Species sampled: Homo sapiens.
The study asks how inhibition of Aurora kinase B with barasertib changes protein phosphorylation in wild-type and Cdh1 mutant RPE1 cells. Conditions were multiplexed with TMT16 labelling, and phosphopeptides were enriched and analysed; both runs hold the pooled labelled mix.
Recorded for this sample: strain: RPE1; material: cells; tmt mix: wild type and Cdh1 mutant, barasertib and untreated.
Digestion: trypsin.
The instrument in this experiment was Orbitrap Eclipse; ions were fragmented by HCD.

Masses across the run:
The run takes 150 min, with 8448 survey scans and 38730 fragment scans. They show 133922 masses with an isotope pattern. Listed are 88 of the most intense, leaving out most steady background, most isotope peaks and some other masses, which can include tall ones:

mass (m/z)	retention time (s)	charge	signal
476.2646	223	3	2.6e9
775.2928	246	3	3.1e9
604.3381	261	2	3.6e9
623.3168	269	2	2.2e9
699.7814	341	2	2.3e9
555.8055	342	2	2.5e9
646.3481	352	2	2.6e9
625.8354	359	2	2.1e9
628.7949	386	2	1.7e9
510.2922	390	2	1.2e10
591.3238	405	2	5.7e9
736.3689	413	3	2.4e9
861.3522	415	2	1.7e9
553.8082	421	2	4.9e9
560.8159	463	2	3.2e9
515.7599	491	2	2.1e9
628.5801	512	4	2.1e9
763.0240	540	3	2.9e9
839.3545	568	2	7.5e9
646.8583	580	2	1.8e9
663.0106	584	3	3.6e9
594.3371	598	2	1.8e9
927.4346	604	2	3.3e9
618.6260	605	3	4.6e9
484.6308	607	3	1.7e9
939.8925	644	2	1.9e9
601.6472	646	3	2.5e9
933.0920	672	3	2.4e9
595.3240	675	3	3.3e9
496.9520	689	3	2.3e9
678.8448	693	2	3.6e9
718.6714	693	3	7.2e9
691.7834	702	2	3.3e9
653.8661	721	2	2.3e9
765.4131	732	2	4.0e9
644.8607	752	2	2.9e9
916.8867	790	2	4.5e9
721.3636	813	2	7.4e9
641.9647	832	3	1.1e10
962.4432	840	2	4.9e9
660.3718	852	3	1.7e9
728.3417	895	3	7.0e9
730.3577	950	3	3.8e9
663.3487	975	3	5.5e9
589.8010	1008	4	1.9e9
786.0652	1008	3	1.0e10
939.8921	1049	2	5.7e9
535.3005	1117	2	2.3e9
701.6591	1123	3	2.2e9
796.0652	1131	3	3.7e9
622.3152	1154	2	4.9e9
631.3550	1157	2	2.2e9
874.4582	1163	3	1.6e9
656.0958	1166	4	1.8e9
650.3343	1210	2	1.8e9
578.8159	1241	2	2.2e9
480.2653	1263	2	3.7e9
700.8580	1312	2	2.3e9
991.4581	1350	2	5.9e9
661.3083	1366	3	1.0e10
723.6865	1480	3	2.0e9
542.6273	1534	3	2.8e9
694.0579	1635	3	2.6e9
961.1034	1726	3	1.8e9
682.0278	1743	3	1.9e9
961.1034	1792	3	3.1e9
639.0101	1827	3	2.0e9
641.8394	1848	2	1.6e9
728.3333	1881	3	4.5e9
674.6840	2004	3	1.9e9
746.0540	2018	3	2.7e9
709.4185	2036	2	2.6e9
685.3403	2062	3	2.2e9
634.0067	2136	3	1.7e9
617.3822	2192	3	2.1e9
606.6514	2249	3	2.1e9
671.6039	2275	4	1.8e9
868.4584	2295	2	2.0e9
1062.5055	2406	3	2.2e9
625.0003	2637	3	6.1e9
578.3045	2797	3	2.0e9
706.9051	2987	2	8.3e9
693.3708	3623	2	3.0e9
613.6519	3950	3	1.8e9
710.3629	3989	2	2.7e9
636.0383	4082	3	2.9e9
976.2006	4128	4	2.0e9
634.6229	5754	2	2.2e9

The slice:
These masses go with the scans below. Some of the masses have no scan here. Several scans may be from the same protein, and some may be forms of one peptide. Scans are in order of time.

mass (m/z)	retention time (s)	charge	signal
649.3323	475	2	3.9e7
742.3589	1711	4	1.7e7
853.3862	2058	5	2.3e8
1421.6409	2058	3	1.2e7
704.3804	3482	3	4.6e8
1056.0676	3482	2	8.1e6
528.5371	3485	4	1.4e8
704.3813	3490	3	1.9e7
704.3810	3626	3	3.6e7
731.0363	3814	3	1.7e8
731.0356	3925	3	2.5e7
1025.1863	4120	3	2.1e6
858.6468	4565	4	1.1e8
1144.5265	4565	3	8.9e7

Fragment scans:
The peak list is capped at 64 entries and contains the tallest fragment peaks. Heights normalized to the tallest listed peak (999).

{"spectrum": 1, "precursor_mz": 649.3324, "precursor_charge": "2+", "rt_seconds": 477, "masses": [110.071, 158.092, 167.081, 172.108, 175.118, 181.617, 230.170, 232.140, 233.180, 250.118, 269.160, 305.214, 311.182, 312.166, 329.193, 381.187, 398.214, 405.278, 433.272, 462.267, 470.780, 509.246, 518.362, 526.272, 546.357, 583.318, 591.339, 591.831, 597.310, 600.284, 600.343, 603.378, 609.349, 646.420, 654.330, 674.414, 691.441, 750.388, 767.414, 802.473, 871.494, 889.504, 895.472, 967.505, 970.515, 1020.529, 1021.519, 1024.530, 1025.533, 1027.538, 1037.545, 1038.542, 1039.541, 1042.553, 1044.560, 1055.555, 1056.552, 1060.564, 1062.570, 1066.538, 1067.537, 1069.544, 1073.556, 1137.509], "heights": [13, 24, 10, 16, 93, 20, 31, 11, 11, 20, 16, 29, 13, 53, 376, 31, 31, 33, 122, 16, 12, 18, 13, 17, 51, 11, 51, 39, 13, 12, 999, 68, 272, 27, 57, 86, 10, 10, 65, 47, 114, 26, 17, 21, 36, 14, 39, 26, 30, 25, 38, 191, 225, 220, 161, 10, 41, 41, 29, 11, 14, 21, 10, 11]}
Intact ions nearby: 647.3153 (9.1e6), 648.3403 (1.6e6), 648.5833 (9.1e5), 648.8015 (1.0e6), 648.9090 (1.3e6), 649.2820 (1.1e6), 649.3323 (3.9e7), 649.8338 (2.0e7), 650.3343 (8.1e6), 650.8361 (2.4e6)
Candidates, best first: {"(tmtpro)-QLGAQS(ph)PGR": "99%"}
Protein: Microtubule-associated protein 1B (MAP1B, P46821) (or a close relative)
Peak annotations:
175.12 y1
232.14 y2
329.19 y3
433.27 b1
546.36 b2
603.38 b3
674.41 b4
802.47 b5
158.09 y1-NH3
311.18 y3-H2O
312.17 y3-NH3
398.21 y4-H3PO4
526.27 y5-H3PO4
597.31 y6-H3PO4
654.33 y7-H3PO4
767.41 y8-H3PO4
871.49 b6-H3PO4
405.28 a1
518.36 a2
646.42 a4
600.34 prec-H3PO4²⁺
305.21 whole tag

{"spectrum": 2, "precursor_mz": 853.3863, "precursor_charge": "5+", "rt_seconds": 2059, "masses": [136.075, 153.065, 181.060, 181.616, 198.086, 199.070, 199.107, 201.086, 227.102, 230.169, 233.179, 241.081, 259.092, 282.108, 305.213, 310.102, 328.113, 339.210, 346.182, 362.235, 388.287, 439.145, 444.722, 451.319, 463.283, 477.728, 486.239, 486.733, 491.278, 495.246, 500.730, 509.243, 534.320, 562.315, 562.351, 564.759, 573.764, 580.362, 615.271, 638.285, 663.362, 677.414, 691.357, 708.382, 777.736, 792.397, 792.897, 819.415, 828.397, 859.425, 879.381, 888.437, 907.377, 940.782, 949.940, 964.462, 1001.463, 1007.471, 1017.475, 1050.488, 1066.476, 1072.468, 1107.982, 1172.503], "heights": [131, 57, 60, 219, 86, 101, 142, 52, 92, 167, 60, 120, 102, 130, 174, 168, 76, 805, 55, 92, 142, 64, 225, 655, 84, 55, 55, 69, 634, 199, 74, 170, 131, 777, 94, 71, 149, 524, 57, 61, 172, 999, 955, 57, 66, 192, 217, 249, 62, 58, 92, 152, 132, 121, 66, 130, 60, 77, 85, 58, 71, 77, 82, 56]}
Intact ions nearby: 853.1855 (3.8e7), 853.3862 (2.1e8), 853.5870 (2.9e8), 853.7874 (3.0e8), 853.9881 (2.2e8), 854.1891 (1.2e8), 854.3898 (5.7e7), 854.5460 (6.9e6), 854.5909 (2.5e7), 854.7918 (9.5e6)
Candidates, best first: {"(tmtpro)-GEAEQS(ph)EEEADEEDK(tmtpro)AEDAREEEYEPEK(tmtpro)": "90%"}
Protein: Microtubule-associated protein 1B (MAP1B, P46821)
Peak annotations:
451.32 y1
580.36 y2
677.41 y3
339.21 y3²⁺
792.40 y10²⁺
777.74 y14³⁺
362.24 b1
491.28 b2
562.32 b3
691.36 b4
819.42 b5
562.35 y2-H2O
888.44 b6-H3PO4
1017.48 b7-H3PO4
463.28 a2
534.32 a3
663.36 a4
1066.48 prec⁴⁺
199.11 int(EP-CO)
201.09 int(EA)
227.10 int(EP)
241.08 int(EE-H2O)
259.09 int(EE)
136.08 imm Y
305.21 whole tag
792.90 y10²⁺ iso1

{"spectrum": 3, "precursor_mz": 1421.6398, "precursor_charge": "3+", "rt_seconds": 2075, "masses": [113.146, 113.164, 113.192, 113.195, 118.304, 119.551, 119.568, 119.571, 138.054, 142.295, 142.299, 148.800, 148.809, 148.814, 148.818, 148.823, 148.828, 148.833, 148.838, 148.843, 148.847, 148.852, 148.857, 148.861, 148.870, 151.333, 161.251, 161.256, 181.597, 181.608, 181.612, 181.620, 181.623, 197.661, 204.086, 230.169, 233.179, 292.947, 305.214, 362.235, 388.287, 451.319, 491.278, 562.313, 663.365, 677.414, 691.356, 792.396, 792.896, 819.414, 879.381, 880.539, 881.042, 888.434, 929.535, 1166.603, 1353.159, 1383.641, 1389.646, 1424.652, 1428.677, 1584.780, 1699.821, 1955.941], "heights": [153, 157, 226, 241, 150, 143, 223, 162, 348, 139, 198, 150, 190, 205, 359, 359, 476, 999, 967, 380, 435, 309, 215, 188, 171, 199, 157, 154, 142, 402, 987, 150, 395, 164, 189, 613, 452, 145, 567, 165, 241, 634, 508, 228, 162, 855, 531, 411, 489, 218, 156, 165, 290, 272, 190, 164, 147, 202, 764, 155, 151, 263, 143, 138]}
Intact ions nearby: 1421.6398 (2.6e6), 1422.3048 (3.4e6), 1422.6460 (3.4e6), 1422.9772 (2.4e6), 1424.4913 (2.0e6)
Same neutral mass as scan 2, in a different charge state and at about the same time. Recurring here: scan 2's b1, b2, b3, b4, b5, y1, y3 and y10²⁺.
Candidates, best first: {"(tmtpro)-GEAEQS(ph)EEEADEEDK(tmtpro)AEDAREEEYEPEK(tmtpro)": "90%"}
Protein: Microtubule-associated protein 1B (MAP1B, P46821)
Peak annotations:
451.32 y1
677.41 y3
792.40 y10²⁺
362.24 b1
491.28 b2
562.31 b3
691.36 b4
819.41 b5
888.43 b6-H3PO4
663.37 a4
305.21 whole tag
792.90 y10²⁺ iso1

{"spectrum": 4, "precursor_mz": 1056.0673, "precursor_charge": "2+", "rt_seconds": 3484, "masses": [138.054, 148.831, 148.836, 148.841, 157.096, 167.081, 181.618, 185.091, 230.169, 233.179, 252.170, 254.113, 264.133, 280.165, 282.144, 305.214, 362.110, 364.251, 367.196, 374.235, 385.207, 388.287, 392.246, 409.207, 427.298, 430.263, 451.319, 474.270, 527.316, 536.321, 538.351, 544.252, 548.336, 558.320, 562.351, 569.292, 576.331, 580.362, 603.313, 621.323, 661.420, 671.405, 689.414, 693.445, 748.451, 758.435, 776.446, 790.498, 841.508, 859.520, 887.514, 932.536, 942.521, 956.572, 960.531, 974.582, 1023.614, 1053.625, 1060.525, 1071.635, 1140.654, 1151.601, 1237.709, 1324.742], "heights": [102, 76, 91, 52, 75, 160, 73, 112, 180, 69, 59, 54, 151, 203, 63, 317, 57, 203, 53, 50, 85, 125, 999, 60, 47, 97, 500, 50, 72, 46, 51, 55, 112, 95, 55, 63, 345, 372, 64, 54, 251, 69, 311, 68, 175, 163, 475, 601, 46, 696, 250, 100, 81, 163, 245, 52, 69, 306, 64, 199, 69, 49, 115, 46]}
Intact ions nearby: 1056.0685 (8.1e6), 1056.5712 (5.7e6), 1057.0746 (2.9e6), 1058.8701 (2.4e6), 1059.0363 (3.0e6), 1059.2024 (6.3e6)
Candidates, best first: {"(tmtpro)-SPSLSPSPPS(ph)PLEK(tmtpro)": "95%", "(tmtpro)-SPSLSPS(ph)PPSPLEK(tmtpro)": "5%"}
Protein: Microtubule-associated protein 1B (MAP1B, P46821)
Peak annotations for the first candidate:
451.32 y1
580.36 y2
693.45 y3
790.50 y4
1151.60 y7
392.25 b1
576.33 b3
689.41 b4
776.45 b5
960.53 b7
562.35 y2-H2O
859.52 y5-H3PO4
956.57 y6-H3PO4
1053.63 y7-H3PO4
527.32 y7-H3PO4²⁺
1140.65 y8-H3PO4
1237.71 y9-H3PO4
1324.74 y10-H3PO4
558.32 b3-H2O
671.41 b4-H2O
758.44 b5-H2O
942.52 b7-H2O
364.25 a1
548.34 a3
661.42 a4
748.45 a5
932.54 a7
157.10 int(PS-CO)
167.08 int(PS-H2O)
185.09 int(PS)
264.13 int(PSP-H2O)
282.14 int(PSP)
362.11 int(PPS(ph))
385.21 int(PSLS)
569.29 int(PSLSPS)
305.21 whole tag

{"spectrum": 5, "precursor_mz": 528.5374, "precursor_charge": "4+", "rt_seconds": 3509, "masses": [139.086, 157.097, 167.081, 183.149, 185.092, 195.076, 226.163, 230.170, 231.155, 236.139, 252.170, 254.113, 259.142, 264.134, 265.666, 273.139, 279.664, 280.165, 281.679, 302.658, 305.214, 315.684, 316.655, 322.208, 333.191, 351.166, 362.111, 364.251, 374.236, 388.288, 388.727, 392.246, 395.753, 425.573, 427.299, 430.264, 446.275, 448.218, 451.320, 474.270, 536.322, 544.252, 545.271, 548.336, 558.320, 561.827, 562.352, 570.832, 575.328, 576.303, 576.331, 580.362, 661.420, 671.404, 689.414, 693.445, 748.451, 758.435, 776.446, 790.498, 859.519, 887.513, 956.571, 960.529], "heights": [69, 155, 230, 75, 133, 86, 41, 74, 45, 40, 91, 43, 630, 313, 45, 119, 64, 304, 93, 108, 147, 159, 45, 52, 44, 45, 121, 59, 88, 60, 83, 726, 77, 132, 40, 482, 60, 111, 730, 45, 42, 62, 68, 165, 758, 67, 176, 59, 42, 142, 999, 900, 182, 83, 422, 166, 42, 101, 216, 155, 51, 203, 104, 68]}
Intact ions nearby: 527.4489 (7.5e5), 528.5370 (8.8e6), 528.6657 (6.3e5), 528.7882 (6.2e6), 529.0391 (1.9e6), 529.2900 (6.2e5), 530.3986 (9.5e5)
Same neutral mass as scan 4, in a different charge state and at about the same time. Recurring here: that scan's b3, b4, b5, b7, y1, y2, y3 and y4.
Candidates, best first: {"(tmtpro)-SPSLSPSPPS(ph)PLEK(tmtpro)": "98%"}
Protein: Microtubule-associated protein 1B (MAP1B, P46821)
Peak annotations:
451.32 y1
226.16 y1²⁺
580.36 y2
693.45 y3
790.50 y4
395.75 y4²⁺
576.30 y7²⁺
392.25 b1
576.33 b3
689.41 b4
776.45 b5
960.53 b7
562.35 y2-H2O
281.68 y2-H2O²⁺
859.52 y5-H3PO4
430.26 y5-H3PO4²⁺
956.57 y6-H3PO4
570.83 y8-H3PO4²⁺
558.32 b3-H2O
671.40 b4-H2O
758.44 b5-H2O
364.25 a1
548.34 a3
661.42 a4
748.45 a5
157.10 int(PS-CO)
167.08 int(PS-H2O)
185.09 int(PS)
362.11 int(PPS(ph))
305.21 whole tag

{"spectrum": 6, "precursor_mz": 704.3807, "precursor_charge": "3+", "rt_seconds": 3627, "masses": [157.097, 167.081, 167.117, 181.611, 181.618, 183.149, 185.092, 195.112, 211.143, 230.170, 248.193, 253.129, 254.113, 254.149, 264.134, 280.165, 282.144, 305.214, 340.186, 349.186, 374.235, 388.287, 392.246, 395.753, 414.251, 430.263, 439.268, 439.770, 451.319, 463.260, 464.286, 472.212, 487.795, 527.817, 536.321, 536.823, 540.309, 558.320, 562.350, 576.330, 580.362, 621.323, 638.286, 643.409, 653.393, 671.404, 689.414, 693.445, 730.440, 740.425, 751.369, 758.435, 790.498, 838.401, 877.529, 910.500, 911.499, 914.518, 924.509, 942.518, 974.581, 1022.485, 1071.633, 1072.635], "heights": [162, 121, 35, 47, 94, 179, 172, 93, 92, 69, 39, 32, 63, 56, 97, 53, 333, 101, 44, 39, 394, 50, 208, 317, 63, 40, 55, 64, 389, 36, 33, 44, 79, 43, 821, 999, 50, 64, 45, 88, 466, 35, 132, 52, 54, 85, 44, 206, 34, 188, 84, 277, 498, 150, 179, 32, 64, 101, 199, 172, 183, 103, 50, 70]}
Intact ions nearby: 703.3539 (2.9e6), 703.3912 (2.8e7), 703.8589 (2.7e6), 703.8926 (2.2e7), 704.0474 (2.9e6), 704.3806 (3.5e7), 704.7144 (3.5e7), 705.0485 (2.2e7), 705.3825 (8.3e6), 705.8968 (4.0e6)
The same neutral mass as scan 4, in a different charge state, but 2 min later. A modification may sit on another residue here, which would move the fragments between the two sites. Recurring here: scan 4's b1, b3, b4, y1, y2, y3 and y4.
Candidates, best first: {"(tmtpro)-SPSLS(ph)PSPPSPLEK(tmtpro)": "60%", "(tmtpro)-S(ph)PSLSPSPPSPLEK(tmtpro)": "35%"}
Protein: Microtubule-associated protein 1B (MAP1B, P46821)
Peak annotations for the first candidate:
451.32 y1
580.36 y2
693.45 y3
790.50 y4
395.75 y4²⁺
877.53 y5
439.27 y5²⁺
974.58 y6
487.80 y6²⁺
1071.63 y7
536.32 y7²⁺
392.25 b1
576.33 b3
689.41 b4
562.35 y2-H2O
430.26 y5-H2O²⁺
558.32 b3-H2O
671.40 b4-H2O
758.44 b5-H3PO4
838.40 b5-H2O
942.52 b7-H3PO4
1022.49 b7-H2O
157.10 int(PS-CO)
167.08 int(PS-H2O)
167.12 int(PP-CO)
183.15 int(PL-CO)
185.09 int(PS)
195.11 int(PP)
211.14 int(PL)
264.13 int(PSP-H2O)
282.14 int(PSP)
340.19 int(PLE)
621.32 int(PPSPLE)
305.21 whole tag
536.82 y7²⁺ iso1

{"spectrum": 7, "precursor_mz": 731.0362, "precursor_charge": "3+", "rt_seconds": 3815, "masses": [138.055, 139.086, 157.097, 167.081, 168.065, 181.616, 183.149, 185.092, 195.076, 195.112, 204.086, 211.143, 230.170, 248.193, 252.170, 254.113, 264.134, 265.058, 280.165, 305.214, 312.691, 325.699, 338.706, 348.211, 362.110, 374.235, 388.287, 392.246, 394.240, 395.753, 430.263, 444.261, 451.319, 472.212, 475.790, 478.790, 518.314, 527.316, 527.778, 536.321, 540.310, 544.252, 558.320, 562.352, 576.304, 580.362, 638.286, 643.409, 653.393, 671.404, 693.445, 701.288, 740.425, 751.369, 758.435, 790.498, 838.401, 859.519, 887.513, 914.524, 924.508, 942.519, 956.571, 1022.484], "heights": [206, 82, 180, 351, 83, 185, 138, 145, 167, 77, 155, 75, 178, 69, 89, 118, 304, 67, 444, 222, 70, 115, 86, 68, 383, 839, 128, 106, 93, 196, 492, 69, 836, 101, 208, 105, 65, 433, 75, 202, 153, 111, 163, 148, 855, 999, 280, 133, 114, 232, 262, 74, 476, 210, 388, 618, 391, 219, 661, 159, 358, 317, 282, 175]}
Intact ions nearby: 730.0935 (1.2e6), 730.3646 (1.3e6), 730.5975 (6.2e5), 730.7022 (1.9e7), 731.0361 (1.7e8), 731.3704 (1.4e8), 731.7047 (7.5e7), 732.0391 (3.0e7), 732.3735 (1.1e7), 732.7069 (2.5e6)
Against scan 5, the neutral mass is about 79.97 Da heavier. Shared peaks include scan 5's y1, y2, y3, y4, y4²⁺ and y7²⁺. Moved by the same mass: that scan's b1 to 472.21.
Candidates, best first: {"(tmtpro)-S(ph)PSLSPSPPS(ph)PLEK(tmtpro)": "98%"}
Protein: Microtubule-associated protein 1B (MAP1B, P46821)
Peak annotations:
451.32 y1
580.36 y2
693.45 y3
790.50 y4
395.75 y4²⁺
527.78 y6²⁺
576.30 y7²⁺
472.21 b1
562.35 y2-H2O
859.52 y5-H3PO4
430.26 y5-H3PO4²⁺
956.57 y6-H3PO4
478.79 y6-H3PO4²⁺
527.32 y7-H3PO4²⁺
558.32 b3-H3PO4
638.29 b3-H2O
671.40 b4-H3PO4
751.37 b4-H2O
758.44 b5-H3PO4
838.40 b5-H2O
942.52 b7-H3PO4
1022.48 b7-H2O
157.10 int(PS-CO)
167.08 int(PS-H2O)
183.15 int(PL-CO)
185.09 int(PS)
195.11 int(PP)
211.14 int(PL)
265.06 int(PS(ph))
362.11 int(PPS(ph))
701.29 int(PPS(ph)PLE)
305.21 whole tag

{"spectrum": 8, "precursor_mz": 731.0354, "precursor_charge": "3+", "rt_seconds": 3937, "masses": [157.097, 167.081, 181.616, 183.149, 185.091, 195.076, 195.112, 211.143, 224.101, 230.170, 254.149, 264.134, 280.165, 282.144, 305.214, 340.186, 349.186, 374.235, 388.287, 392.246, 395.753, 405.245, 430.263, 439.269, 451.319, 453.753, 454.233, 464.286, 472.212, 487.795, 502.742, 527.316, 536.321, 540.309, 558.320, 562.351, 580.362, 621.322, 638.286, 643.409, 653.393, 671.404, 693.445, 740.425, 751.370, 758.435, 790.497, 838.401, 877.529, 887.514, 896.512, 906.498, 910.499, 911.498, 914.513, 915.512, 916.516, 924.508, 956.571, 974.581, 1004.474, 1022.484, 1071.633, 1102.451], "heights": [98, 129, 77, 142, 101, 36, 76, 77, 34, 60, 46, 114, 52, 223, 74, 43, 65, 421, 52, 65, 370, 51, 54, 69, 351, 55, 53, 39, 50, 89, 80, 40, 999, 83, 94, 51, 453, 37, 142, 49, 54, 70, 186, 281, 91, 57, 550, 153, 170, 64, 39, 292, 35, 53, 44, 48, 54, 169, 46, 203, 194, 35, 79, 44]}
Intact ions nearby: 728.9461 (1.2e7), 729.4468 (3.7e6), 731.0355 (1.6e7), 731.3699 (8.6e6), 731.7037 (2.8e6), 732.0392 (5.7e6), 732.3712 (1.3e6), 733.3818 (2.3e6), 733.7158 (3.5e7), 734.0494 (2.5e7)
Same precursor as scan 7, but 2 min later. A modification may sit on another residue here, which would move the fragments between the two sites. The peaks in common include scan 7's b1, y1, y2, y3, y4 and y4²⁺.
Candidates, best first: {"(tmtpro)-S(ph)PSLS(ph)PSPPSPLEK(tmtpro)": "75%", "(tmtpro)-S(ph)PSLSPS(ph)PPSPLEK(tmtpro)": "20%"}
Protein: Microtubule-associated protein 1B (MAP1B, P46821)
Peak annotations for the first candidate:
451.32 y1
580.36 y2
693.45 y3
790.50 y4
395.75 y4²⁺
877.53 y5
439.27 y5²⁺
974.58 y6
487.80 y6²⁺
1071.63 y7
536.32 y7²⁺
472.21 b1
562.35 y2-H2O
430.26 y5-H2O²⁺
956.57 y6-H2O
527.32 y7-H2O²⁺
558.32 b3-H3PO4
638.29 b3-H2O
671.40 b4-H3PO4
751.37 b4-H2O
838.40 b5-H3PO4
1022.48 b7-H3PO4
1102.45 b7-H2O
157.10 int(PS-CO)
167.08 int(PS-H2O)
183.15 int(PL-CO)
185.09 int(PS)
195.11 int(PP)
211.14 int(PL)
264.13 int(PSP-H2O)
282.14 int(PSP)
340.19 int(PLE)
621.32 int(PPSPLE)
305.21 whole tag

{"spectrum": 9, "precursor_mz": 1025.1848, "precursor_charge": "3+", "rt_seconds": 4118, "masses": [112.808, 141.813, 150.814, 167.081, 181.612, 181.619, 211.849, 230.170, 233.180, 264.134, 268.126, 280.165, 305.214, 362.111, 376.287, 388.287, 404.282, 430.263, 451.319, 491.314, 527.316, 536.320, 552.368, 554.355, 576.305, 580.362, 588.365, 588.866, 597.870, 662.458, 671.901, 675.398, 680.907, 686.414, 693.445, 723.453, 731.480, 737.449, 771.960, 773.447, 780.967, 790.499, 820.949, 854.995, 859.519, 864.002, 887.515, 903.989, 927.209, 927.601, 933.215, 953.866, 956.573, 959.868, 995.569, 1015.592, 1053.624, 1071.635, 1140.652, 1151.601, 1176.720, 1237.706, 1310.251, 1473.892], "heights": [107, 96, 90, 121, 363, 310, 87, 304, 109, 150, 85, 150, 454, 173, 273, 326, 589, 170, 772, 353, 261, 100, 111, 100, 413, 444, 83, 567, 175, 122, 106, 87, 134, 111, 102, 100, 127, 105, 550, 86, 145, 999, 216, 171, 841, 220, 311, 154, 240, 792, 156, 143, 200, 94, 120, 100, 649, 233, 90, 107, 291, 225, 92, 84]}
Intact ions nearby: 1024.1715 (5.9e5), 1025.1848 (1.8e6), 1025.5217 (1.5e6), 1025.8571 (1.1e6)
Compared with scan 7, the neutral mass is about 882.45 Da heavier. The peaks in common include scan 7's y1, y2, y3, y4 and y7²⁺.
Candidates, best first: {"(tmtpro)-VSPSK(tmtpro)S(ph)PSLS(ph)PSPPS(ph)PLEK(tmtpro)": "85%", "(tmtpro)-VSPSK(tmtpro)SPS(ph)LS(ph)PSPPS(ph)PLEK(tmtpro)": "10%"}
Protein: Microtubule-associated protein 1B (MAP1B, P46821)
Peak annotations for the first candidate:
451.32 y1
580.36 y2
693.45 y3
790.50 y4
1151.60 y7
576.31 y7²⁺
404.28 b1
491.31 b2
588.37 b3
675.40 b4
554.36 b5²⁺
859.52 y5-H3PO4
430.26 y5-H3PO4²⁺
956.57 y6-H3PO4
1053.62 y7-H3PO4
527.32 y7-H3PO4²⁺
1140.65 y8-H3PO4
1237.71 y9-H3PO4
1176.72 b6-H3PO4
588.87 b6-H3PO4²⁺
680.91 b8-H3PO4²⁺
1473.89 b9-H3PO4
737.45 b9-H3PO4²⁺
820.95 b10-H3PO4²⁺
376.29 a1
362.11 int(PPS(ph))
305.21 whole tag

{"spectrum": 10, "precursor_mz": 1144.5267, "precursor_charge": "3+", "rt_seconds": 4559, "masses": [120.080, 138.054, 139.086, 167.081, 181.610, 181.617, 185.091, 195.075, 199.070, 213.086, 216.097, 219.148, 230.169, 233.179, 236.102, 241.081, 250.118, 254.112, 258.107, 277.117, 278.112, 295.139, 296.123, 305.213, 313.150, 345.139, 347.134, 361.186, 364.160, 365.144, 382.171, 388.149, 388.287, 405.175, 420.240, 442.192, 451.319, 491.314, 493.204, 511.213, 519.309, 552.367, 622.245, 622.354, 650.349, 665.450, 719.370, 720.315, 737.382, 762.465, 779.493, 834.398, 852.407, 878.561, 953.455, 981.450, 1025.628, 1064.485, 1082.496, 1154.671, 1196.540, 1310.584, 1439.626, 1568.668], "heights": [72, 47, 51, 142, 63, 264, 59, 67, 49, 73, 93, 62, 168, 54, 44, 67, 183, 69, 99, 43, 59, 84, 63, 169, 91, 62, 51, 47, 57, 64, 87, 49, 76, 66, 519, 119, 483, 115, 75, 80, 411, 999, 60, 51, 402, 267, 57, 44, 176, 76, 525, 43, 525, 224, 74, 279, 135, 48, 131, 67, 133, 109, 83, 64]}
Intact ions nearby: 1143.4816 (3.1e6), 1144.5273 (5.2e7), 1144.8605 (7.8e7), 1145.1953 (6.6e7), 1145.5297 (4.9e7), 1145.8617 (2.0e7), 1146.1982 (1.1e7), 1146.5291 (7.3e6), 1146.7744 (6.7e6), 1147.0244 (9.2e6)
Candidates, best first: {"(tmtpro)-DVMSDETNNEETES(ph)PSQEFVNITK(tmtpro)": "75%", "(tmtpro)-DVMSDETNNEETESPS(ph)QEFVNITK(tmtpro)": "15%", "(tmtpro)-DVMSDETNNEET(ph)ESPSQEFVNITK(tmtpro)": "5%"}
Protein: Microtubule-associated protein 1B (MAP1B, P46821)
Peak annotations for the first candidate:
451.32 y1
552.37 y2
665.45 y3
779.49 y4
878.56 y5
1025.63 y6
1154.67 y7
420.24 b1
519.31 b2
650.35 b3
737.38 b4
852.41 b5
981.45 b6
1082.50 b7
1196.54 b8
1310.58 b9
1439.63 b10
1568.67 b11
762.47 y4-NH3
719.37 b4-H2O
834.40 b5-H2O
1064.49 b7-H2O
491.31 a2
622.35 a3
953.46 a6
167.08 int(PS-H2O)
185.09 int(PS)
216.10 int(TN)
258.11 int(QE)
277.12 int(EF)
295.14 int(PSQ-H2O)
313.15 int(PSQ)
345.14 int(ETN)
361.19 int(FVN)
405.18 int(QEF)
442.19 int(PSQE)
120.08 imm F
305.21 whole tag

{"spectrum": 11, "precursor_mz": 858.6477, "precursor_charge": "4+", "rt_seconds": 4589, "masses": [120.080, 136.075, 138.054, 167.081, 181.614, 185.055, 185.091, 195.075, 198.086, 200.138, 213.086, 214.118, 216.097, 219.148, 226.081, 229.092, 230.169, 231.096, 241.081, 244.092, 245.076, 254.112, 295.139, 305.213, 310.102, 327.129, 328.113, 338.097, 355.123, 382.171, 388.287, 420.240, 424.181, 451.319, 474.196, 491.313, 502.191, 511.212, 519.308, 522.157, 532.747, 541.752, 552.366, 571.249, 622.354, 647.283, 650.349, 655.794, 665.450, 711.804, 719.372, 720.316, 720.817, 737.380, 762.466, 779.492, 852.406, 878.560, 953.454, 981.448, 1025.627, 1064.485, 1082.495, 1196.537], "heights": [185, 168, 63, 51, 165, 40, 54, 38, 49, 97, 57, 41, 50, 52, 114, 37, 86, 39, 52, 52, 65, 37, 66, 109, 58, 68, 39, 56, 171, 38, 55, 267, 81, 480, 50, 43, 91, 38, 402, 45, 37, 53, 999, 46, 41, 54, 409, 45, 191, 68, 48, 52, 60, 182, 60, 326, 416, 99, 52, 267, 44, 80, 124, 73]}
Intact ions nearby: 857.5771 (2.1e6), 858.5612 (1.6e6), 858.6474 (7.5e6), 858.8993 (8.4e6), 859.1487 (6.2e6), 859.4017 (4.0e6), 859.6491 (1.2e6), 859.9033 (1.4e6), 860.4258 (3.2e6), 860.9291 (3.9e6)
Candidates, best first: {"(tmtpro)-DVMSDETNNEETES(ph)PSQEFVNITK(tmtpro)": "75%", "(tmtpro)-DVMSDETNNEETESPS(ph)QEFVNITK(tmtpro)": "15%", "(tmtpro)-DVMSDETNNEET(ph)ESPSQEFVNITK(tmtpro)": "10%"}
Protein: Microtubule-associated protein 1B (MAP1B, P46821)
Peak annotations for the first candidate:
451.32 y1
552.37 y2
665.45 y3
779.49 y4
878.56 y5
1025.63 y6
420.24 b1
519.31 b2
650.35 b3
737.38 b4
852.41 b5
981.45 b6
1082.50 b7
1196.54 b8
762.47 y4-NH3
719.37 b4-H2O
1064.49 b7-H2O
491.31 a2
622.35 a3
953.45 a6
167.08 int(PS-H2O)
185.09 int(PS)
198.09 int(TN-H2O)
213.09 int(ET-H2O)
214.12 int(VN)
216.10 int(TN)
226.08 int(NE-H2O)
229.09 int(NN)
231.10 int(ET)
244.09 int(NE)
245.08 int(DE)
120.08 imm F
305.21 whole tag

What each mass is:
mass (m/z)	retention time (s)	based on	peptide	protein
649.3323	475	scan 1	(tmtpro)-QLGAQS(ph)PGR	MAP1B (or a close relative)
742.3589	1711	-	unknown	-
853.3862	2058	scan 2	(tmtpro)-GEAEQS(ph)EEEADEEDK(tmtpro)AEDAREEEYEPEK(tmtpro)	MAP1B
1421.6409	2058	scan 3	(tmtpro)-GEAEQS(ph)EEEADEEDK(tmtpro)AEDAREEEYEPEK(tmtpro)	MAP1B
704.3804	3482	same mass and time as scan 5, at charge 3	(tmtpro)-SPSLSPSPPS(ph)PLEK(tmtpro)	MAP1B
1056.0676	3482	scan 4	(tmtpro)-SPSLSPSPPS(ph)PLEK(tmtpro) (site uncertain)	MAP1B
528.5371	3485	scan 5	(tmtpro)-SPSLSPSPPS(ph)PLEK(tmtpro)	MAP1B
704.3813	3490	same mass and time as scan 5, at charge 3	(tmtpro)-SPSLSPSPPS(ph)PLEK(tmtpro)	MAP1B
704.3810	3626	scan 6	(tmtpro)-SPSLS(ph)PSPPSPLEK(tmtpro) (site uncertain)	MAP1B
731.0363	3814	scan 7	(tmtpro)-S(ph)PSLSPSPPS(ph)PLEK(tmtpro)	MAP1B
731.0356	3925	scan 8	(tmtpro)-S(ph)PSLS(ph)PSPPSPLEK(tmtpro) (site uncertain)	MAP1B
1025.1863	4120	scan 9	(tmtpro)-VSPSK(tmtpro)S(ph)PSLS(ph)PSPPS(ph)PLEK(tmtpro) (site uncertain)	MAP1B
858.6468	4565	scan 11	(tmtpro)-DVMSDETNNEETES(ph)PSQEFVNITK(tmtpro) (site uncertain)	MAP1B
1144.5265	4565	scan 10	(tmtpro)-DVMSDETNNEETES(ph)PSQEFVNITK(tmtpro) (site uncertain)	MAP1B

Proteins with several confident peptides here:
- Scans 1, 2, 3, 4, 5, 6, 7, 8, 9, 10 and 11: 5 peptides of Microtubule-associated protein 1B (MAP1B, P46821). These scans cover residues 1011-1038, 1071-1079, 1141-1164 and 1251-1269 of its 2468 residues. 1 of the peptides could also come from a close relative.